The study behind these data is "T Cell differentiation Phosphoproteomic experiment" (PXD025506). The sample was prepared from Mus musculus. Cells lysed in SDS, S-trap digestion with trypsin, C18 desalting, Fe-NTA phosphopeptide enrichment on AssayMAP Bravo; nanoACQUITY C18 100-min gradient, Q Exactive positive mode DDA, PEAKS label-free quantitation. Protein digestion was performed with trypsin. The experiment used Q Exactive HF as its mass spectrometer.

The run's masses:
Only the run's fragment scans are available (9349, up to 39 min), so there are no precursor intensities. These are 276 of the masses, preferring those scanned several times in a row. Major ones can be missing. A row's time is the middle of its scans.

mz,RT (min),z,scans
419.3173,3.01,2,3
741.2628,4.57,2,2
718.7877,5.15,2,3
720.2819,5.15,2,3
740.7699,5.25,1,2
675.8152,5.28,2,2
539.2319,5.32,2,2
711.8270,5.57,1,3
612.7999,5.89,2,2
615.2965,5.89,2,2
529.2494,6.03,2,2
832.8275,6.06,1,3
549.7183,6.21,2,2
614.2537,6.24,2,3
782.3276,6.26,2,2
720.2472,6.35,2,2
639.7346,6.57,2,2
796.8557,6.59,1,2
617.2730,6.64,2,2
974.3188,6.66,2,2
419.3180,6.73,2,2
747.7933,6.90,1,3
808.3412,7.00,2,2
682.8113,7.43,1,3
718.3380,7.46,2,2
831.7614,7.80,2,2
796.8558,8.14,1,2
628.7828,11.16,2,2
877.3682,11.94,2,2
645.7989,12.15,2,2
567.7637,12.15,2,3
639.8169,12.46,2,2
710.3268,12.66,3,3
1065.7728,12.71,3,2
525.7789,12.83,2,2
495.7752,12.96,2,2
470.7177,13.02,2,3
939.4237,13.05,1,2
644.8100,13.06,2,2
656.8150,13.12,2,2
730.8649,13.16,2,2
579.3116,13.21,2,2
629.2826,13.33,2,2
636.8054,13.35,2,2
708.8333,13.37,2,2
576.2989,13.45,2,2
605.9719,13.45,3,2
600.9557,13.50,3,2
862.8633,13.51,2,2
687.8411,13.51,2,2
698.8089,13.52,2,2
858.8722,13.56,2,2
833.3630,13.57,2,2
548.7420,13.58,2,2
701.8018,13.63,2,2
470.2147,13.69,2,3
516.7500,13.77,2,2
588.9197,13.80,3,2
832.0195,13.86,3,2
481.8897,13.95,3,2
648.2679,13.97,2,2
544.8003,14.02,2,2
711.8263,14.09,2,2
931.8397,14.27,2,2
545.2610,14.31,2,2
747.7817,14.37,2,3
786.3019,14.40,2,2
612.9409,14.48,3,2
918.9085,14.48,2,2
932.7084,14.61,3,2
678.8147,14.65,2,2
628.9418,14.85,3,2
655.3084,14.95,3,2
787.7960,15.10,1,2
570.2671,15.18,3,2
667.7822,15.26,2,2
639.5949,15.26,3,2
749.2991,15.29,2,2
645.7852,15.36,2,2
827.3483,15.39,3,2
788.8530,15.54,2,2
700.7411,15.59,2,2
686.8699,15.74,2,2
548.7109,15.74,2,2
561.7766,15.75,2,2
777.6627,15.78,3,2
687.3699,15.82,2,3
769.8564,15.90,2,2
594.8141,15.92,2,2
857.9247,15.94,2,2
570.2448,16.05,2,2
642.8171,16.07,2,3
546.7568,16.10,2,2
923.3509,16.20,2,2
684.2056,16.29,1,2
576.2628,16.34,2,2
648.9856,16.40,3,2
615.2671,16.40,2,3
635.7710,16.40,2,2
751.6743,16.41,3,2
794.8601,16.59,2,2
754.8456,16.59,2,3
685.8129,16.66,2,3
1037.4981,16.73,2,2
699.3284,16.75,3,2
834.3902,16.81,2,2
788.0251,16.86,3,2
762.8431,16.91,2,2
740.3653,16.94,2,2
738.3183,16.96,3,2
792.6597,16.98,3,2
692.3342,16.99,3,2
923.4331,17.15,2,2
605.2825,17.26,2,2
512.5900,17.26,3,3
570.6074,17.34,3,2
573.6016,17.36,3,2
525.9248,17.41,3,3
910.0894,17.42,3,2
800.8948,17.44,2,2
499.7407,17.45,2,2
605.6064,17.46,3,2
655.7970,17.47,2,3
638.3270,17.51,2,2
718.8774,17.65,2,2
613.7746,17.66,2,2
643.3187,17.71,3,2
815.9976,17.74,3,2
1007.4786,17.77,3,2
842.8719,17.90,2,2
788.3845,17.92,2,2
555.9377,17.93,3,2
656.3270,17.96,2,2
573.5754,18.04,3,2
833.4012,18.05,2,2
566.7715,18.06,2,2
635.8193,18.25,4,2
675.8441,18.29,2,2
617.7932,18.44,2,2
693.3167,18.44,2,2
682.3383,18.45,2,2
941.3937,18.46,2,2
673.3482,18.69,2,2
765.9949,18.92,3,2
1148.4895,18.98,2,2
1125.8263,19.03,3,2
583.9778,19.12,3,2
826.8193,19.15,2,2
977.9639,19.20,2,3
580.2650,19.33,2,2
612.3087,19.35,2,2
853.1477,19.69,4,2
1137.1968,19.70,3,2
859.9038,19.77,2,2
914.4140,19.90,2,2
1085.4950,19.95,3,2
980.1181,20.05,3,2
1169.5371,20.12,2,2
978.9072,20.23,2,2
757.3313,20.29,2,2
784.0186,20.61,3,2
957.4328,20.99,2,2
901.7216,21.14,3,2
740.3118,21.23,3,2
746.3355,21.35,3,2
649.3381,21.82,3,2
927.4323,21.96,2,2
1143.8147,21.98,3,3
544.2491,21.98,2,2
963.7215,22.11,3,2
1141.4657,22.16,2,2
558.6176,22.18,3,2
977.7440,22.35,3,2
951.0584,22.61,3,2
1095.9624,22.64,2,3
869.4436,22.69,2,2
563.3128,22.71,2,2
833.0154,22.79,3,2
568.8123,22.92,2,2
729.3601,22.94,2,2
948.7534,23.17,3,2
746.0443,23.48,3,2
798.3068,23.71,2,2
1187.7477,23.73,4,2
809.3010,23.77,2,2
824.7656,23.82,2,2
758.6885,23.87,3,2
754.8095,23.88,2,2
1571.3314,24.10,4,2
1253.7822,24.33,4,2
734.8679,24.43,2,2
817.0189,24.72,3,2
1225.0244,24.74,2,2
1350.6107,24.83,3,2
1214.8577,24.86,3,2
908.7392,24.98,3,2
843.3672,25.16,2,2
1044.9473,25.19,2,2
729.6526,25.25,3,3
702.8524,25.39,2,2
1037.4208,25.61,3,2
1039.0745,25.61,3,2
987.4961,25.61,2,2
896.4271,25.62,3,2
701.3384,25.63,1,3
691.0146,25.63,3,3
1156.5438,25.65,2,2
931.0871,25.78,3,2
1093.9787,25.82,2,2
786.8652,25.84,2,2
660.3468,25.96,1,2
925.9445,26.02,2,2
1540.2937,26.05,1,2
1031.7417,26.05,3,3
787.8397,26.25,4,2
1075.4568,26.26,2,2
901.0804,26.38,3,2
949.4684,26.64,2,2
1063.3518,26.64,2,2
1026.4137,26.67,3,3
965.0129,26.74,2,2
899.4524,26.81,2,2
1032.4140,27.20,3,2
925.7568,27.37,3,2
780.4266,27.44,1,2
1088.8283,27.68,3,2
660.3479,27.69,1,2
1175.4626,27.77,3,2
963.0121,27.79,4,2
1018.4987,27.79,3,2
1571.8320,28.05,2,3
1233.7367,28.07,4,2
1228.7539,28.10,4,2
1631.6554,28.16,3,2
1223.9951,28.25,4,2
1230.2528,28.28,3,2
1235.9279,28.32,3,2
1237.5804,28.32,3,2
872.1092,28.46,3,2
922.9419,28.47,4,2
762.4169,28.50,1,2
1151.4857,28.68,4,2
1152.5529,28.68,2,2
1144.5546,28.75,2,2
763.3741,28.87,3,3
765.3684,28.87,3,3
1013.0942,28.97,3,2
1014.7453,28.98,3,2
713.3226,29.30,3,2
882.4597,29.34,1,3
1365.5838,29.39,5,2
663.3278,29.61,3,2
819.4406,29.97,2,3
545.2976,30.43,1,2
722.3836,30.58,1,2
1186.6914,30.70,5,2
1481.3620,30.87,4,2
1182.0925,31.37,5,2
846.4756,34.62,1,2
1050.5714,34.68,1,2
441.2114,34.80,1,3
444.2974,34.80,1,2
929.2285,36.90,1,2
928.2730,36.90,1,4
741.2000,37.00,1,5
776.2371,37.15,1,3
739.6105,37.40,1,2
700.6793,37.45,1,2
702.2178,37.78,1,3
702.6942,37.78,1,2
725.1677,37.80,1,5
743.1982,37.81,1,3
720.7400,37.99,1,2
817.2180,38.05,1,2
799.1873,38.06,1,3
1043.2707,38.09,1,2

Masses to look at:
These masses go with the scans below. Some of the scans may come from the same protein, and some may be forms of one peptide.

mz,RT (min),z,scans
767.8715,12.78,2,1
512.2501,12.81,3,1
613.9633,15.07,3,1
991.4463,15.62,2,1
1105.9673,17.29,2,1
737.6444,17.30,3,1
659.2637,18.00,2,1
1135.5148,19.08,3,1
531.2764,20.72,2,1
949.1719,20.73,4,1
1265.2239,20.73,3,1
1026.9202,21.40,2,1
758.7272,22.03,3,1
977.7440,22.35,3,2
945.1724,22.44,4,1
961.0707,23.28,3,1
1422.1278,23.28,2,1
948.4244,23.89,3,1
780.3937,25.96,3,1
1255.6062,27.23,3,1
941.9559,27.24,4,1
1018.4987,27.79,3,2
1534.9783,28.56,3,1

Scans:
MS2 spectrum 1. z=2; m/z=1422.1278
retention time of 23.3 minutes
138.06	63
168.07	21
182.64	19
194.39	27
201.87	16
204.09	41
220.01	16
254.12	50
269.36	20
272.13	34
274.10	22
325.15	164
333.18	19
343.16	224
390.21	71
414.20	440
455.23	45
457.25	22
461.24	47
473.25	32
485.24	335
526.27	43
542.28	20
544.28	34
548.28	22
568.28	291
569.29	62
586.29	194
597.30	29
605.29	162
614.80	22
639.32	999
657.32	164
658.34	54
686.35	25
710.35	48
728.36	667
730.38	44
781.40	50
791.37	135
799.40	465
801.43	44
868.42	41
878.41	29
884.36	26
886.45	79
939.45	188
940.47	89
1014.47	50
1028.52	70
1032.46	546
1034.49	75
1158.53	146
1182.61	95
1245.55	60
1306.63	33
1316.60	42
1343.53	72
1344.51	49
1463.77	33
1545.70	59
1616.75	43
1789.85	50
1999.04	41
Peptide call: [Acetyl]-AASAAATAAASAATAASAASGS[Phospho]PGSGEGSAGGEK
Est. probability: 95%
Lower-ranked matches: [Acetyl]-AASAAATAAASAATAASAAS[Phospho]GSPGSGEGSAGGEK (confidence 5%)
Peaks accounted for (first sequence): 333.18 (y3) | 390.21 (y4) | 461.24 (y5) | 548.28 (y6) | 605.29 (y7) | 791.37 (y9) | 878.41 (y10) | 1032.46 (y12) | 1343.53 (y15) | 272.13 (b3) | 343.16 (b4) | 414.20 (b5) | 485.24 (b6) | 586.29 (b7) | 657.32 (b8) | 728.36 (b9) | 799.40 (b10) | 886.45 (b11) | 1028.52 (b13) | 1014.47 (y12-H2O) | 1158.53 (y14-H3PO4) | 1245.55 (y15-H3PO4) | 1545.70 (y19-H3PO4) | 1616.75 (y20-H3PO4) | 1316.60 (y33-H3PO4^2) | 254.12 (b3-H2O) | 325.15 (b4-H2O) | 568.28 (b7-H2O) | 639.32 (b8-H2O) | 710.35 (b9-H2O) | 781.40 (b10-H2O) | 868.42 (b11-H2O) | 939.45 (b12-H2O)

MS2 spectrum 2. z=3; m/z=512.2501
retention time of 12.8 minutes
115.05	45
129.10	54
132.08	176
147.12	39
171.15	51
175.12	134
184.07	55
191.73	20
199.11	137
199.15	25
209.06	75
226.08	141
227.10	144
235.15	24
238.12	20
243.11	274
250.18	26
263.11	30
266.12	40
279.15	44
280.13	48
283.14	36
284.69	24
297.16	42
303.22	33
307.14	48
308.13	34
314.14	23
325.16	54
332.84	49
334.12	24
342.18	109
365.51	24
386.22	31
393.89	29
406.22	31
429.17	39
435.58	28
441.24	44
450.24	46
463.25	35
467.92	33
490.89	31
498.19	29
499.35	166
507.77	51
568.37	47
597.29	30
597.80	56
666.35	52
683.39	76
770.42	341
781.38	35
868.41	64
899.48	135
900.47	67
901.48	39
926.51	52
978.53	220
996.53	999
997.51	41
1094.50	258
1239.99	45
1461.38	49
Peptide call: NQVVPESDS[Phospho]PVKR
Est. probability: 99%
Peaks accounted for: 175.12 (y1) | 303.22 (y2) | 499.35 (y4) | 250.18 (y4^2) | 666.35 (y5) | 781.38 (y6) | 868.41 (y7) | 1094.50 (y9) | 597.29 (y10^2) | 243.11 (b2) | 342.18 (b3) | 441.24 (b4) | 568.37 (y5-H3PO4) | 284.69 (y5-H3PO4^2) | 683.39 (y6-H3PO4) | 770.42 (y7-H3PO4) | 899.48 (y8-H3PO4) | 450.24 (y8-H3PO4^2) | 996.53 (y9-H3PO4) | 226.08 (b2-NH3) | 325.16 (b3-NH3) | 171.15 (int(VV-CO)) | 199.11 (int(PE-CO)) | 199.15 (int(VV)) | 227.10 (int(PE)) | 314.14 (int(PES)) | 429.17 (int(PESD))

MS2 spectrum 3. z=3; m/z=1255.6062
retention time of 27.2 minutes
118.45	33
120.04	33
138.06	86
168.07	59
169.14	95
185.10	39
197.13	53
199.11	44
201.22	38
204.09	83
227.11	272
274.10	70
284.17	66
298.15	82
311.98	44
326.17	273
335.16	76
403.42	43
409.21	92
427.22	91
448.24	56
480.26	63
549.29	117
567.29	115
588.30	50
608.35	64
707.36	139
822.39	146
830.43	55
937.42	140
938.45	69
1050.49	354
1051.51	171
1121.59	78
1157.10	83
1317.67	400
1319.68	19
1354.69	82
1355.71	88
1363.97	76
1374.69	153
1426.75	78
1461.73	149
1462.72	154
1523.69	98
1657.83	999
Peptide call: LAS[Phospho]PSGSTSSGLEVVAPEVTSAPVSGPGILDDSATIC[Carbamidomethyl]R
Est. probability: 40%
Lower-ranked matches: LASPSGS[Phospho]TSSGLEVVAPEVTSAPVSGPGILDDSATIC[Carbamidomethyl]R (confidence 10%); LASPS[Phospho]GSTSSGLEVVAPEVTSAPVSGPGILDDSATIC[Carbamidomethyl]R (confidence 10%); LASPSGSTS[Phospho]SGLEVVAPEVTSAPVSGPGILDDSATIC[Carbamidomethyl]R (confidence 10%)
Peaks accounted for (first sequence): 335.16 (y2) | 448.24 (y3) | 549.29 (y4) | 707.36 (y6) | 822.39 (y7) | 937.42 (y8) | 1050.49 (y9) | 1317.67 (y12) | 1374.69 (y13) | 1461.73 (y14) | 1657.83 (y16) | 1121.59 (y22^2) | 1157.10 (y23^2) | 1523.69 (b16) | 1354.69 (b15-H3PO4) | 169.14 (int(PV-CO)) | 185.10 (int(PS)) | 197.13 (int(PV)) | 199.11 (int(PE-CO)) | 227.11 (int(PE)) | 284.17 (int(PVS)) | 298.15 (int(APE)) | 326.17 (int(PEV)) | 427.22 (int(PEVT))

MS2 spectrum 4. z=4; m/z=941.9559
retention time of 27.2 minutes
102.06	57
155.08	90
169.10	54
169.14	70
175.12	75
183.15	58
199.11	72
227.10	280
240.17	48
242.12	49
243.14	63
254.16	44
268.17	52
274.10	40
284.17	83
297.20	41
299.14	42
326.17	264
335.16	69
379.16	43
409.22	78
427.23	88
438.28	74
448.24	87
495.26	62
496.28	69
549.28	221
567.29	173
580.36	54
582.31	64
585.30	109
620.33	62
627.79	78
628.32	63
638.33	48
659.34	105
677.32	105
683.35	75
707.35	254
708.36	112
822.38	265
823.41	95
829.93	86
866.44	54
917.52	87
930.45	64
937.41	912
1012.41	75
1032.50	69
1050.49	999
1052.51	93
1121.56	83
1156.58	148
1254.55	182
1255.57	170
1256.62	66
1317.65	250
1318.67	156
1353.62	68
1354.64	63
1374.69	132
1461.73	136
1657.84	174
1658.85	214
Peptide call: LAS[Phospho]PSGSTSSGLEVVAPEVTSAPVSGPGILDDSATIC[Carbamidomethyl]R
Est. probability: 60%
Lower-ranked matches: LASPS[Phospho]GSTSSGLEVVAPEVTSAPVSGPGILDDSATIC[Carbamidomethyl]R (confidence 10%); LASPSGS[Phospho]TSSGLEVVAPEVTSAPVSGPGILDDSATIC[Carbamidomethyl]R (confidence 5%); LASPSGSTS[Phospho]SGLEVVAPEVTSAPVSGPGILDDSATIC[Carbamidomethyl]R (confidence 5%)
Peaks accounted for (first sequence): 175.12 (y1) | 335.16 (y2) | 448.24 (y3) | 549.28 (y4) | 620.33 (y5) | 707.35 (y6) | 822.38 (y7) | 937.41 (y8) | 1050.49 (y9) | 1317.65 (y12) | 659.34 (y12^2) | 1374.69 (y13) | 1461.73 (y14) | 1657.84 (y16) | 1121.56 (y22^2) | 1658.85 (y34^2) | 1012.41 (b11) | 1254.55 (b13) | 1353.62 (b14) | 1032.50 (y9-H2O) | 254.16 (b3-H3PO4) | 495.26 (b6-H3PO4) | 683.35 (b8-H3PO4) | 1156.58 (b13-H3PO4) | 155.08 (int(GP)) | 169.10 (int(AP)) | 199.11 (int(PE-CO)) | 227.10 (int(PE)) | 242.12 (int(PSG)) | 243.14 (int(LE)) | 268.17 (int(VAP)) | 326.17 (int(PEV)) | 427.23 (int(PEVT)) | 585.30 (int(PEVTSA)) | 102.06 (immonium E)

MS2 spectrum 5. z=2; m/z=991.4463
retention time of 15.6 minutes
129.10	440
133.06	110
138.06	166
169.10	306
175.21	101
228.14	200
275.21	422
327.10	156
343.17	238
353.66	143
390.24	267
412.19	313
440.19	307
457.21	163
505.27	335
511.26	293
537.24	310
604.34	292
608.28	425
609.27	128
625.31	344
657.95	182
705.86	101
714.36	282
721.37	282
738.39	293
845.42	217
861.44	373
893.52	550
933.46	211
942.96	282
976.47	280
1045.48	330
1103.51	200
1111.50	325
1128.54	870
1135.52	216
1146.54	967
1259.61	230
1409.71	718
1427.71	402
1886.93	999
Peptide call: GGIDNPAITS[Phospho]DQEVDDKK
Est. probability: 95%
Peaks accounted for: 275.21 (y2) | 390.24 (y3) | 505.27 (y4) | 604.34 (y5) | 861.44 (y7) | 976.47 (y8) | 228.14 (b3) | 343.17 (b4) | 457.21 (b5) | 625.31 (b7) | 738.39 (b8) | 129.10 (y1-H2O) | 1045.48 (y9-H3PO4) | 1146.54 (y10-H3PO4) | 1427.71 (y13-H3PO4) | 714.36 (y13-H3PO4^2) | 440.19 (b5-NH3) | 537.24 (b6-NH3) | 608.28 (b7-NH3)

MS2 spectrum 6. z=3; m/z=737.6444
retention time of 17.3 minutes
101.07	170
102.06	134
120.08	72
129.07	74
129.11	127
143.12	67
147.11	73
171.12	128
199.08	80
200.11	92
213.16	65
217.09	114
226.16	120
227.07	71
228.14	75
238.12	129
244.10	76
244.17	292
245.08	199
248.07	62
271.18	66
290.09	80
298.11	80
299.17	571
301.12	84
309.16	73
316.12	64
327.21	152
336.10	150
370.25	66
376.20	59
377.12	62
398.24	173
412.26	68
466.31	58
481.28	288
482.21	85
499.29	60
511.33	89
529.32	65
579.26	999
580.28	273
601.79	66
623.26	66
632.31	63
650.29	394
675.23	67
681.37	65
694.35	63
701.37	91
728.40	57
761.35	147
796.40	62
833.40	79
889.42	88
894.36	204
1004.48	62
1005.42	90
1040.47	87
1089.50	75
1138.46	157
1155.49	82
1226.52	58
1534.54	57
Peptide call: VAQVLSC[Carbamidomethyl]EGEDEDEAPGT[Phospho]PK
Est. probability: 99%
Peaks accounted for: 147.11 (y1) | 244.17 (y2) | 579.26 (y5) | 650.29 (y6) | 894.36 (y8) | 171.12 (b2) | 299.17 (b3) | 398.24 (b4) | 327.21 (y3-H3PO4) | 481.28 (y5-H3PO4) | 681.37 (y7-H3PO4) | 1040.47 (y10-H3PO4) | 1226.52 (y12-H3PO4) | 143.12 (a2) | 271.18 (a3) | 213.16 (int(VL)) | 245.08 (int(ED)) | 248.07 (int(SC[Carbamidomethyl])) | 336.10 (int(PGT[Phospho])) | 101.07 (immonium Q) | 102.06 (immonium E)

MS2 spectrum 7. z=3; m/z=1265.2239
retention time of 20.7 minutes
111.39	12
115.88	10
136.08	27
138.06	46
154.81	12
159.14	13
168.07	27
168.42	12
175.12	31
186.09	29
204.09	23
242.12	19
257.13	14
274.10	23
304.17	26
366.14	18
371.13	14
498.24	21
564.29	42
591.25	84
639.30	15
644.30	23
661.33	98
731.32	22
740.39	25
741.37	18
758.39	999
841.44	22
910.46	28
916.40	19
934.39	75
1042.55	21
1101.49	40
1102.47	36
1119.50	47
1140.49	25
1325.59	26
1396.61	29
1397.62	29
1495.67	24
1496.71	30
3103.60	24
Peptide call: GQPGSAYDGTGQPSAAYLSM[Oxidation]SQGAVANANST[Phospho]PPPYER
Est. probability: 70%
Lower-ranked matches: GQPGSAYDGTGQPSAAYLSM[Oxidation]SQGAVANANS[Phospho]TPPPYER (confidence 20%)
Peaks accounted for (first sequence): 175.12 (y1) | 304.17 (y2) | 564.29 (y4) | 661.33 (y5) | 758.39 (y6) | 1140.49 (y9) | 1325.59 (y11) | 1396.61 (y12) | 1495.67 (y13) | 186.09 (b2) | 498.24 (b6) | 934.39 (b10) | 1119.50 (b12) | 644.30 (y5-NH3) | 740.39 (y6-H2O) | 741.37 (y6-NH3) | 841.44 (y7-H3PO4) | 916.40 (b10-H2O) | 1101.49 (b12-H2O) | 1102.47 (b12-NH3) | 242.12 (int(PGS)) | 591.25 (int(PGSAYD)) | 136.08 (immonium Y)

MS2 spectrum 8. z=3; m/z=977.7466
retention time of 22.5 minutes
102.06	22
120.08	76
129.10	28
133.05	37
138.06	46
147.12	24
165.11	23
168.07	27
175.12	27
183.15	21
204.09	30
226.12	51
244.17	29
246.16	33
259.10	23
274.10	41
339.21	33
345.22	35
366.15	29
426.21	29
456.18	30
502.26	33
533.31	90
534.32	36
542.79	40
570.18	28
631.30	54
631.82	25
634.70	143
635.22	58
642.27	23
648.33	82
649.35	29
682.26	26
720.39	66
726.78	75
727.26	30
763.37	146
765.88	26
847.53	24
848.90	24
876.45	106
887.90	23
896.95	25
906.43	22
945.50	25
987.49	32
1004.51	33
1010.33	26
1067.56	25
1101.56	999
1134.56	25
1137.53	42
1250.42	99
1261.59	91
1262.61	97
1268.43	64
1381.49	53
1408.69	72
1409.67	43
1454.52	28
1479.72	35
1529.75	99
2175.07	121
Peptide call: ATDSHS[Phospho]DSEEELAAFC[Carbamidomethyl]PQLDDSTVAR
Est. probability: 40%
Lower-ranked matches: ATDS[Phospho]HSDSEEELAAFC[Carbamidomethyl]PQLDDSTVAR (confidence 30%); ATDSHSDS[Phospho]EEELAAFC[Carbamidomethyl]PQLDDSTVAR (confidence 15%); AT[Phospho]DSHSDSEEELAAFC[Carbamidomethyl]PQLDDSTVAR (confidence 15%)
Peaks accounted for (first sequence): 175.12 (y1) | 246.16 (y2) | 345.22 (y3) | 533.31 (y5) | 648.33 (y6) | 763.37 (y7) | 876.45 (y8) | 1004.51 (y9) | 1101.56 (y10) | 1261.59 (y11) | 631.30 (y11^2) | 1408.69 (y12) | 1479.72 (y13) | 896.95 (y16^2) | 1010.33 (b9) | 570.18 (b10^2) | 1268.43 (b11) | 634.70 (b11^2) | 1381.49 (b12) | 726.78 (b13^2) | 987.49 (y9-NH3) | 1250.42 (b11-H2O) | 259.10 (int(EE)) | 102.06 (immonium E) | 120.08 (immonium F) | 133.05 (immonium C(cam))

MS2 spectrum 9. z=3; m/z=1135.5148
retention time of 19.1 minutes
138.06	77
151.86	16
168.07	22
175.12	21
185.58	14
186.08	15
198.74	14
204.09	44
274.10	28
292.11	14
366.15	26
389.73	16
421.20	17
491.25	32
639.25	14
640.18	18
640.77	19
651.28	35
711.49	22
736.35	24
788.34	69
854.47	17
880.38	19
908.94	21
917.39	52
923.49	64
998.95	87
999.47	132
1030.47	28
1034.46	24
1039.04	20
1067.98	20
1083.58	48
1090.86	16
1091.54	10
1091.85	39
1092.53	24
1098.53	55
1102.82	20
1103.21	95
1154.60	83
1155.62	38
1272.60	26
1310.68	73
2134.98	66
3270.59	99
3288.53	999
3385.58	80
Peptide call: RPAASSAAAASAAASS[Phospho]PAGGGGEAQELLEHC[Carbamidomethyl]GVC[Carbamidomethyl]R
Est. probability: 80%
Lower-ranked matches: RPAASSAAAASAAAS[Phospho]SPAGGGGEAQELLEHC[Carbamidomethyl]GVC[Carbamidomethyl]R (confidence 10%)
Peaks accounted for (first sequence): 175.12 (y1) | 491.25 (y4) | 651.28 (y5) | 788.34 (y6) | 917.39 (y7) | 1030.47 (y8) | 1272.60 (y10) | 736.35 (y12^2) | 998.95 (y19^2) | 854.47 (b10) | 1083.58 (b13) | 1154.60 (b14) | 923.49 (b11-H2O) | 1310.68 (b16-H3PO4)

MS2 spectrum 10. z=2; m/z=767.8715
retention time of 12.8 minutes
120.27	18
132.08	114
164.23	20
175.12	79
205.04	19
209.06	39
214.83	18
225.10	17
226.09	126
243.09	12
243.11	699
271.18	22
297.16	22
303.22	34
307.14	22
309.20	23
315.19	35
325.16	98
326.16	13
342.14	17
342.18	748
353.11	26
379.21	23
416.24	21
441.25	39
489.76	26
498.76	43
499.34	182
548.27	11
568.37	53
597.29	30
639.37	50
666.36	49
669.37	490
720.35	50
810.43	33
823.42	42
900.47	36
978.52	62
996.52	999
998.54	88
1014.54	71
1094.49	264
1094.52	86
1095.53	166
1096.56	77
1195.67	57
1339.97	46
The same neutral mass as scan 2, at another charge and at about the same time. Shared peaks include that scan's b2, b3, b4, y1, y2, y4, y9 and y10^2.
Peptide call: NQVVPESDS[Phospho]PVKR
Est. probability: 85%
Peaks accounted for: 175.12 (y1) | 303.22 (y2) | 499.34 (y4) | 1094.49 (y9) | 597.29 (y10^2) | 243.11 (b2) | 342.18 (b3) | 441.25 (b4) | 568.37 (y5-H3PO4) | 996.52 (y9-H3PO4) | 498.76 (y9-H3PO4^2) | 225.10 (b2-H2O) | 226.09 (b2-NH3)

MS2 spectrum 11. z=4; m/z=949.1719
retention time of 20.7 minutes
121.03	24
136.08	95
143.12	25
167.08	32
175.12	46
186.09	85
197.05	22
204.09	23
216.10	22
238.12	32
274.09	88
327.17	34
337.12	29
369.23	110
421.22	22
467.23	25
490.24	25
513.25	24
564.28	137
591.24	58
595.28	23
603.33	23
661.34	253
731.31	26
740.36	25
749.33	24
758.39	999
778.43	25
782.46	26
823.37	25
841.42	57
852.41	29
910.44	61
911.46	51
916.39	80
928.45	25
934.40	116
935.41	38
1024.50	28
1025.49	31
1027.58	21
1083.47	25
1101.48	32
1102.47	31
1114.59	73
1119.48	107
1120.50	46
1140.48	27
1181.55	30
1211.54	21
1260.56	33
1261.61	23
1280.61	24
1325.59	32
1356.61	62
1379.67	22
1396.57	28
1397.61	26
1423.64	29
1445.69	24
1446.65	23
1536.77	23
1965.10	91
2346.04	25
Peptide call: GQPGSAYDGTGQPSAAYLSM[Oxidation]SQGAVANANST[Phospho]PPPYER
Est. probability: 85%
Peaks accounted for: 175.12 (y1) | 467.23 (y3) | 564.28 (y4) | 661.34 (y5) | 758.39 (y6) | 1140.48 (y9) | 1211.54 (y10) | 186.09 (b2) | 934.40 (b10) | 1119.48 (b12) | 740.36 (y6-H2O) | 841.42 (y7-H3PO4) | 421.22 (y7-H3PO4^2) | 928.45 (y8-H3PO4) | 916.39 (b10-H2O) | 1101.48 (b12-H2O) | 1102.47 (b12-NH3) | 1356.61 (b15-H2O) | 216.10 (int(SQ)) | 591.24 (int(PGSAYD)) | 136.08 (immonium Y)

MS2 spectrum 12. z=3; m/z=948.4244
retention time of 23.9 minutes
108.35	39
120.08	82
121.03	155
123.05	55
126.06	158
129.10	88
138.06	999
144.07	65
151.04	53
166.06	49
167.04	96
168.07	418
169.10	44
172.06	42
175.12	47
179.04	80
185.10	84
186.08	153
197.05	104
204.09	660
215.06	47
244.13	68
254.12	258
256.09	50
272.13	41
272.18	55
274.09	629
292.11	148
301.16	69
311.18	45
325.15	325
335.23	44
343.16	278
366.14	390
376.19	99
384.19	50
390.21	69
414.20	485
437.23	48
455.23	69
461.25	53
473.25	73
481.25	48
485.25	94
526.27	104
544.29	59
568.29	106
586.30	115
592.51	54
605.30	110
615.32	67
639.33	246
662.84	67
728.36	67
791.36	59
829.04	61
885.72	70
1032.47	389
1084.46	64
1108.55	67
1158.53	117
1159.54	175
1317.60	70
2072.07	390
Peptide call: [Acetyl]-AASAAATAAASAATAASAASGS[Phospho]PGSGEGSAGGEK
Est. probability: 30%
Lower-ranked matches: [Acetyl]-AASAAATAAAS[Phospho]AATAASAASGSPGSGEGSAGGEK (confidence 15%); [Acetyl]-AASAAATAAASAATAASAAS[Phospho]GSPGSGEGSAGGEK (confidence 5%)
Peaks accounted for (first sequence): 390.21 (y4) | 461.25 (y5) | 791.36 (y9) | 1032.47 (y12) | 185.10 (b2) | 272.13 (b3) | 343.16 (b4) | 414.20 (b5) | 485.25 (b6) | 728.36 (b9) | 129.10 (y1-H2O) | 1158.53 (y14-H3PO4) | 254.12 (b3-H2O) | 325.15 (b4-H2O) | 639.33 (b8-H2O) | 244.13 (a3)

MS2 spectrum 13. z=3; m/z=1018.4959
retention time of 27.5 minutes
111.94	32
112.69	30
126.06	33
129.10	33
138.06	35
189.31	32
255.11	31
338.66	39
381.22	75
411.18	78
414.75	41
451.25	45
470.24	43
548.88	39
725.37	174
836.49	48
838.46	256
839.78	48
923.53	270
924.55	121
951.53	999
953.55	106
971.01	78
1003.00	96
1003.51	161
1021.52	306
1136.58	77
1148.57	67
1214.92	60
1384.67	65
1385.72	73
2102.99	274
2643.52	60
Peptide call: DRPAAVDLLPPM[Oxidation]S[Phospho]PLTFDPVSEEVYAK
Est. probability: 60%
Peaks accounted for: 381.22 (y3) | 1021.52 (y9) | 1384.67 (y12) | 725.37 (b7) | 951.53 (b9) | 1003.51 (y9-H2O) | 1003.00 (y18-H3PO4^2) | 255.11 (b2-NH3)

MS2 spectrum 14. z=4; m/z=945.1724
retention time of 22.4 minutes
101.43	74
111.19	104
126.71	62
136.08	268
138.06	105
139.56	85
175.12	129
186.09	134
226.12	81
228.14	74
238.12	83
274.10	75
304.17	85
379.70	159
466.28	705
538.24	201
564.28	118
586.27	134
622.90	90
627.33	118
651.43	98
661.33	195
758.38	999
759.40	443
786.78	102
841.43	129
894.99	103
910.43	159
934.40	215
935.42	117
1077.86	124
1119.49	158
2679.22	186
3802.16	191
Relative to scan 11, this peptide measures about 16.00 Da lighter. Recurring here: that scan's b2, b10, b12, y1, y4, y5 and y6.
Peptide call: GQPGSAYDGTGQPSAAYLSMSQGAVANANST[Phospho]PPPYER
Est. probability: 55%
Peaks accounted for: 175.12 (y1) | 304.17 (y2) | 564.28 (y4) | 661.33 (y5) | 758.38 (y6) | 379.70 (y6^2) | 186.09 (b2) | 934.40 (b10) | 1119.49 (b12) | 841.43 (y7-H3PO4) | 136.08 (immonium Y)

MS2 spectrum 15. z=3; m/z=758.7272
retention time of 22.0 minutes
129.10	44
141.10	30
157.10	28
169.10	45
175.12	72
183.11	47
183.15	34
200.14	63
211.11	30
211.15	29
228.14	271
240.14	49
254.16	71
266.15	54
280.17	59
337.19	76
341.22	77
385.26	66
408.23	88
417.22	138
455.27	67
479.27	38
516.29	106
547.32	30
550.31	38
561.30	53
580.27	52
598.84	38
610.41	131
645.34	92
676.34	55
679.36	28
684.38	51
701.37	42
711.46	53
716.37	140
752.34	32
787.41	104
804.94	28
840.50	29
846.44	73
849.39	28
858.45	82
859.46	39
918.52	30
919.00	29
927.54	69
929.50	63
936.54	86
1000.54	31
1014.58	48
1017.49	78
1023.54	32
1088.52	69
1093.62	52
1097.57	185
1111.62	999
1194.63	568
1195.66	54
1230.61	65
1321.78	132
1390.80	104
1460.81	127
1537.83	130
Peptide call: LNINLAM[Oxidation]S[Phospho]PLPSSETPKPLR
Est. probability: 99%
Peaks accounted for: 175.12 (y1) | 385.26 (y3) | 610.41 (y5) | 711.46 (y6) | 840.50 (y7) | 927.54 (y8) | 1014.58 (y9) | 1111.62 (y10) | 1321.78 (y12) | 228.14 (b2) | 341.22 (b3) | 455.27 (b4) | 1093.62 (y10-H2O) | 1390.80 (y13-H3PO4) | 1537.83 (y14-H3PO4) | 804.94 (y15-H3PO4^2) | 211.11 (b2-NH3) | 200.14 (a2)

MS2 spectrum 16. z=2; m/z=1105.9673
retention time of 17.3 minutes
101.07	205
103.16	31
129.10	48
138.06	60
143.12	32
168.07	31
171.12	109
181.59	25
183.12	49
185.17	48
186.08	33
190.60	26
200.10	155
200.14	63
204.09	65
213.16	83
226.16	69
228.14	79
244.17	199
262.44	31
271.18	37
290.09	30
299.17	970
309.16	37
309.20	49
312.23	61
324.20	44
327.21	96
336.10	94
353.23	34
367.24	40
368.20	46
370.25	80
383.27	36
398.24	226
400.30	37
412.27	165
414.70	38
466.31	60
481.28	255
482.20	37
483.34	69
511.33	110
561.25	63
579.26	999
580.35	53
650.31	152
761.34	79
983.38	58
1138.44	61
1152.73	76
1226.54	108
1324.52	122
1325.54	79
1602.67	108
Same neutral mass as scan 6, in a different charge state and at about the same time. The peaks in common include that scan's b2, b3, b4, y2 and y5.
Peptide call: VAQVLSC[Carbamidomethyl]EGEDEDEAPGT[Phospho]PK
Est. probability: 90%
Peaks accounted for: 244.17 (y2) | 482.20 (y4) | 579.26 (y5) | 1138.44 (y10) | 171.12 (b2) | 299.17 (b3) | 398.24 (b4) | 511.33 (b5) | 129.10 (y1-H2O) | 481.28 (y5-H3PO4) | 561.25 (y5-H2O) | 580.35 (b6-H2O) | 143.12 (a2) | 271.18 (a3) | 200.10 (int(AQ)) | 228.14 (int(QV)) | 101.07 (immonium Q)

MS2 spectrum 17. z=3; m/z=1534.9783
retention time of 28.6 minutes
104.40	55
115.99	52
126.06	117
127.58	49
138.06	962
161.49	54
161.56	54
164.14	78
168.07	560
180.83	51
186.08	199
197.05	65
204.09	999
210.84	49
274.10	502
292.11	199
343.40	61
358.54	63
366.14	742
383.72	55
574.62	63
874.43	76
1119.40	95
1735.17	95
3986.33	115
Peptide call: no confident match

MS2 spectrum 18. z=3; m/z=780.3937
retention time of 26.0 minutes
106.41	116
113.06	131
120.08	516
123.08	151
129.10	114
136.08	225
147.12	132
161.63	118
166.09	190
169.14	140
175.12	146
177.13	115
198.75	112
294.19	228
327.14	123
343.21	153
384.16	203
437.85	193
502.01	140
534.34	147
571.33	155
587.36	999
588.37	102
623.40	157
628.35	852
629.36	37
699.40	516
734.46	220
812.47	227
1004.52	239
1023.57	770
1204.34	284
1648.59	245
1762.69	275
Peptide call: VS[Phospho]LERLDLDLTSDSQPPVFK
Est. probability: 35%
Lower-ranked matches: VSLERLDLDLTSDS[Phospho]QPPVFK (confidence 30%); VSLERLDLDLTS[Phospho]DSQPPVFK (confidence 15%); VSLERLDLDLT[Phospho]SDSQPPVFK (confidence 5%)
Peaks accounted for (first sequence): 147.12 (y1) | 294.19 (y2) | 587.36 (y5) | 1004.52 (y9) | 129.10 (y1-H2O) | 1023.57 (b9-H3PO4) | 120.08 (immonium F)

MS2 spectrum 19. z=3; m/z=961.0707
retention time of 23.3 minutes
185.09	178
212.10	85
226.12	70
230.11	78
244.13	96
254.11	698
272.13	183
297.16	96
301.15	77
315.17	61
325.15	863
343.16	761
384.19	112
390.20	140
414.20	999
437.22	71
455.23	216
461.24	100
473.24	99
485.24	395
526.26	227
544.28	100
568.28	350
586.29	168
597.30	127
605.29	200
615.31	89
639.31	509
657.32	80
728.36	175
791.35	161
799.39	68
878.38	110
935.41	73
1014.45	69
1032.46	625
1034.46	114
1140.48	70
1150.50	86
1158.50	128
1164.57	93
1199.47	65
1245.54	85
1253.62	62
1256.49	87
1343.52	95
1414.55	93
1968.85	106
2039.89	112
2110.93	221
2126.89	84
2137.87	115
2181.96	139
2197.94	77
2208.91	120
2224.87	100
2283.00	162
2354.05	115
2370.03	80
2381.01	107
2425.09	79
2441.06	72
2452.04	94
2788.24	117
Compared with scan 1, this peptide measures about 37.95 Da heavier. The peaks in common include scan 1's y4, y5, y7, y9, y12 and y15.
Peptide call: AASAAATAAAS[Phospho]AATAASAASGS[Phospho]PGSGEGSAGGEK
Est. probability: 70%
Lower-ranked matches: AASAAATAAASAAT[Phospho]AASAASGS[Phospho]PGSGEGSAGGEK (confidence 10%); AASAAATAAASAATAAS[Phospho]AASGS[Phospho]PGSGEGSAGGEK (confidence 10%)
Peaks accounted for (first sequence): 390.20 (y4) | 461.24 (y5) | 605.29 (y7) | 791.35 (y9) | 878.38 (y10) | 935.41 (y11) | 1032.46 (y12) | 1199.47 (y13) | 1256.49 (y14) | 1343.52 (y15) | 1414.55 (y16) | 230.11 (b3) | 301.15 (b4) | 544.28 (b7) | 615.31 (b8) | 315.17 (y3-H2O) | 1014.45 (y12-H2O) | 1158.50 (y14-H3PO4) | 1245.54 (y15-H3PO4) | 212.10 (b3-H2O) | 526.26 (b7-H2O) | 597.30 (b8-H2O) | 226.12 (int(AAT-H2O)) | 244.13 (int(AAT))

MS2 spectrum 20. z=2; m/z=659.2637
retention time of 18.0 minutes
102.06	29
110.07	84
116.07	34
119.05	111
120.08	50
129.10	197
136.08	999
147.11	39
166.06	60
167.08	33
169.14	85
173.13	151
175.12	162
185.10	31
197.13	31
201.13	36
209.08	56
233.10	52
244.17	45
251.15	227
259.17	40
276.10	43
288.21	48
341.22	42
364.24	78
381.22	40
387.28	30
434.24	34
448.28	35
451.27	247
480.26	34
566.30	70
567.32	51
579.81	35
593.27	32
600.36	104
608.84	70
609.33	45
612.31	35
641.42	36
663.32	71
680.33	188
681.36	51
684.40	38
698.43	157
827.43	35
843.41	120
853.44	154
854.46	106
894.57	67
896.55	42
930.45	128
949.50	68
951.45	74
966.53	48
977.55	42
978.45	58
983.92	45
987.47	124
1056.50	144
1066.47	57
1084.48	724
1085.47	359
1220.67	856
Peptide call: YS[Phospho]GSYNDYLR
Est. probability: 99%
Peaks accounted for: 175.12 (y1) | 288.21 (y2) | 451.27 (y3) | 566.30 (y4) | 680.33 (y5) | 843.41 (y6) | 930.45 (y7) | 987.47 (y8) | 434.24 (y3-NH3) | 663.32 (y5-NH3) | 1056.50 (y9-H3PO4) | 233.10 (b2-H3PO4) | 136.08 (immonium Y)

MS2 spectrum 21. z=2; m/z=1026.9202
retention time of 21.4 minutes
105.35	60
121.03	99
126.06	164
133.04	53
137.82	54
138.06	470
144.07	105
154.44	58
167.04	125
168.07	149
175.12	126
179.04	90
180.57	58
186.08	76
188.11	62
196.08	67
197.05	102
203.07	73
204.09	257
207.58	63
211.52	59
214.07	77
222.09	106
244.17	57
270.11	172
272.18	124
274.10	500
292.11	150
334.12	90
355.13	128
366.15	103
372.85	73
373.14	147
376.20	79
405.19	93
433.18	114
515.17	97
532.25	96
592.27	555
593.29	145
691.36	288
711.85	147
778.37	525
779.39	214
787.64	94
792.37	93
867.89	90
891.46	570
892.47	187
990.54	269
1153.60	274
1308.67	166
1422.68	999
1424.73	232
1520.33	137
Peptide call: DSS[Phospho]TC[Carbamidomethyl]PGDYVLSVSENSR
Est. probability: 55%
Lower-ranked matches: DSST[Phospho]C[Carbamidomethyl]PGDYVLSVSENSR (confidence 25%); DS[Phospho]STC[Carbamidomethyl]PGDYVLSVSENSR (confidence 5%)
Peaks accounted for (first sequence): 175.12 (y1) | 376.20 (y3) | 592.27 (y5) | 778.37 (y7) | 891.46 (y8) | 990.54 (y9) | 1153.60 (y10) | 1422.68 (y13) | 711.85 (y13^2) | 203.07 (b2) | 373.14 (b4-H3PO4) | 133.04 (immonium C(cam))

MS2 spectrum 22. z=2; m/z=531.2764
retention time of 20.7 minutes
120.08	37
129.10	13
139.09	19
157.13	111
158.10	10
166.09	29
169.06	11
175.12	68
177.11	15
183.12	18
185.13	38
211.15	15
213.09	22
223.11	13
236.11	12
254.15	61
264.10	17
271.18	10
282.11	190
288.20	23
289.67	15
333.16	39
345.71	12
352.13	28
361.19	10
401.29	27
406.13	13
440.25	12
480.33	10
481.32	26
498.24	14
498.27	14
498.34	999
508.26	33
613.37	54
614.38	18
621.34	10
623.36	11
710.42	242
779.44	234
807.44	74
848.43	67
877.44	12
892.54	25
Peptide call: ALS[Phospho]PDPLLR
Est. probability: 99%
Peaks accounted for: 175.12 (y1) | 288.20 (y2) | 401.29 (y3) | 498.34 (y4) | 613.37 (y5) | 710.42 (y6) | 185.13 (b2) | 352.13 (b3) | 158.10 (y1-NH3) | 271.18 (y2-NH3) | 480.33 (y4-H2O) | 481.32 (y4-NH3) | 779.44 (y7-H3PO4) | 892.54 (y8-H3PO4) | 254.15 (b3-H3PO4) | 157.13 (a2) | 213.09 (int(PD))

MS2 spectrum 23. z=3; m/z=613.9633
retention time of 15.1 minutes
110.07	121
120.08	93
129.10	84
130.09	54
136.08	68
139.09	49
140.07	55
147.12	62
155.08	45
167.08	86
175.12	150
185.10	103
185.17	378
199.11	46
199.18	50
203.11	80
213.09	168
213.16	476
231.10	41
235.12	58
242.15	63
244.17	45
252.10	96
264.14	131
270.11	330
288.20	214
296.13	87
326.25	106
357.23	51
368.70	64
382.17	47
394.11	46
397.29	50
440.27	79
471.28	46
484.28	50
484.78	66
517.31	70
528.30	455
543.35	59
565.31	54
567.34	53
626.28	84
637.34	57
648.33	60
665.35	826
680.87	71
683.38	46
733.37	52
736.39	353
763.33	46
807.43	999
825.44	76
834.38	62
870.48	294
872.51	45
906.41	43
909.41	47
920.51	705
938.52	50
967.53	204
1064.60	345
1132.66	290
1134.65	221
Peptide call: DPGLPES[Phospho]PPPGQRPSTK
Est. probability: 90%
Peaks accounted for: 147.12 (y1) | 870.48 (y8) | 967.53 (y9) | 484.28 (y9^2) | 1064.60 (y10) | 213.09 (b2) | 270.11 (b3) | 129.10 (y1-H2O) | 130.09 (y1-NH3) | 252.10 (b3-H2O) | 185.10 (a2)

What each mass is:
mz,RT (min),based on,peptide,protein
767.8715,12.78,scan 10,NQVVPESDS[Phospho]PVKR,Lig1
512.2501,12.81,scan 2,NQVVPESDS[Phospho]PVKR,Lig1
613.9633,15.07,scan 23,DPGLPES[Phospho]PPPGQRPSTK,Il16
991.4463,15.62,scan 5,GGIDNPAITS[Phospho]DQEVDDKK,Arhgap5
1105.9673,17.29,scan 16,VAQVLSC[Carbamidomethyl]EGEDEDEAPGT[Phospho]PK,Lig1
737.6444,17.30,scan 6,VAQVLSC[Carbamidomethyl]EGEDEDEAPGT[Phospho]PK,Lig1
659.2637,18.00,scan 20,YS[Phospho]GSYNDYLR,Rbm14
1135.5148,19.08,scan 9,RPAASSAAAASAAASS[Phospho]PAGGGGEAQELLEHC[Carbamidomethyl]GVC[Carbamidomethyl]R (site uncertain),Trim28
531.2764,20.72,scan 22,ALS[Phospho]PDPLLR,Il16
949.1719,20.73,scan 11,GQPGSAYDGTGQPSAAYLSM[Oxidation]SQGAVANANST[Phospho]PPPYER,Rbm14
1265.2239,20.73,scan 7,GQPGSAYDGTGQPSAAYLSM[Oxidation]SQGAVANANST[Phospho]PPPYER (site uncertain),Rbm14
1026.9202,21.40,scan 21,DSS[Phospho]TC[Carbamidomethyl]PGDYVLSVSENSR (site uncertain),Crkl
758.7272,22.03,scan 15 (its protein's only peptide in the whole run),LNINLAM[Oxidation]S[Phospho]PLPSSETPKPLR,Hif1a (rests on one peptide)
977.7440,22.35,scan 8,ATDSHS[Phospho]DSEEELAAFC[Carbamidomethyl]PQLDDSTVAR (site uncertain),Retreg3
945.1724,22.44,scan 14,GQPGSAYDGTGQPSAAYLSMSQGAVANANST[Phospho]PPPYER (uncertain),"Rbm14, if the peptide is right"
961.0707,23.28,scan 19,AASAAATAAAS[Phospho]AATAASAASGS[Phospho]PGSGEGSAGGEK (site uncertain),Trim28
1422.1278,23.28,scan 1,[Acetyl]-AASAAATAAASAATAASAASGS[Phospho]PGSGEGSAGGEK (site uncertain),Trim28
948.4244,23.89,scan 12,[Acetyl]-AASAAATAAASAATAASAASGS[Phospho]PGSGEGSAGGEK (only a guess),"Trim28, if the peptide is right"
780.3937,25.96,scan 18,VS[Phospho]LERLDLDLTSDSQPPVFK (site uncertain),Trim28
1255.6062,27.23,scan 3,LAS[Phospho]PSGSTSSGLEVVAPEVTSAPVSGPGILDDSATIC[Carbamidomethyl]R (only a guess),"Trim28, if the peptide is right"
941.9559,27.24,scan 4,LAS[Phospho]PSGSTSSGLEVVAPEVTSAPVSGPGILDDSATIC[Carbamidomethyl]R (uncertain),"Trim28, if the peptide is right"
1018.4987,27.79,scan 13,DRPAAVDLLPPM[Oxidation]S[Phospho]PLTFDPVSEEVYAK (uncertain),"Haus6, if the peptide is right"
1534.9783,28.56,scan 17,not assigned,-

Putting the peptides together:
- Scans 1, 9, 18 and 19: 3 peptides of Transcription intermediary factor 1-beta (Trim28, Q62318). These scans cover residues 2-70 and 488-507 of its 834 residues. Scans 3, 4 and 12 may belong here too.
- Scans 2, 6, 10 and 16: 2 peptides of DNA ligase 1 (Lig1, P37913). These scans cover residues 43-55 and 60-79 of its 916 residues.
- Scans 7, 11 and 20: 2 peptides of RNA-binding protein 14 (Rbm14, Q8C2Q3). These scans cover residues 542-578 and 648-657 of its 669 residues. Scan 14 may belong here too.
- Scans 22 and 23: 2 peptides of Pro-interleukin-16 (Il16, O54824). These scans cover residues 911-936 of its 1322 residues.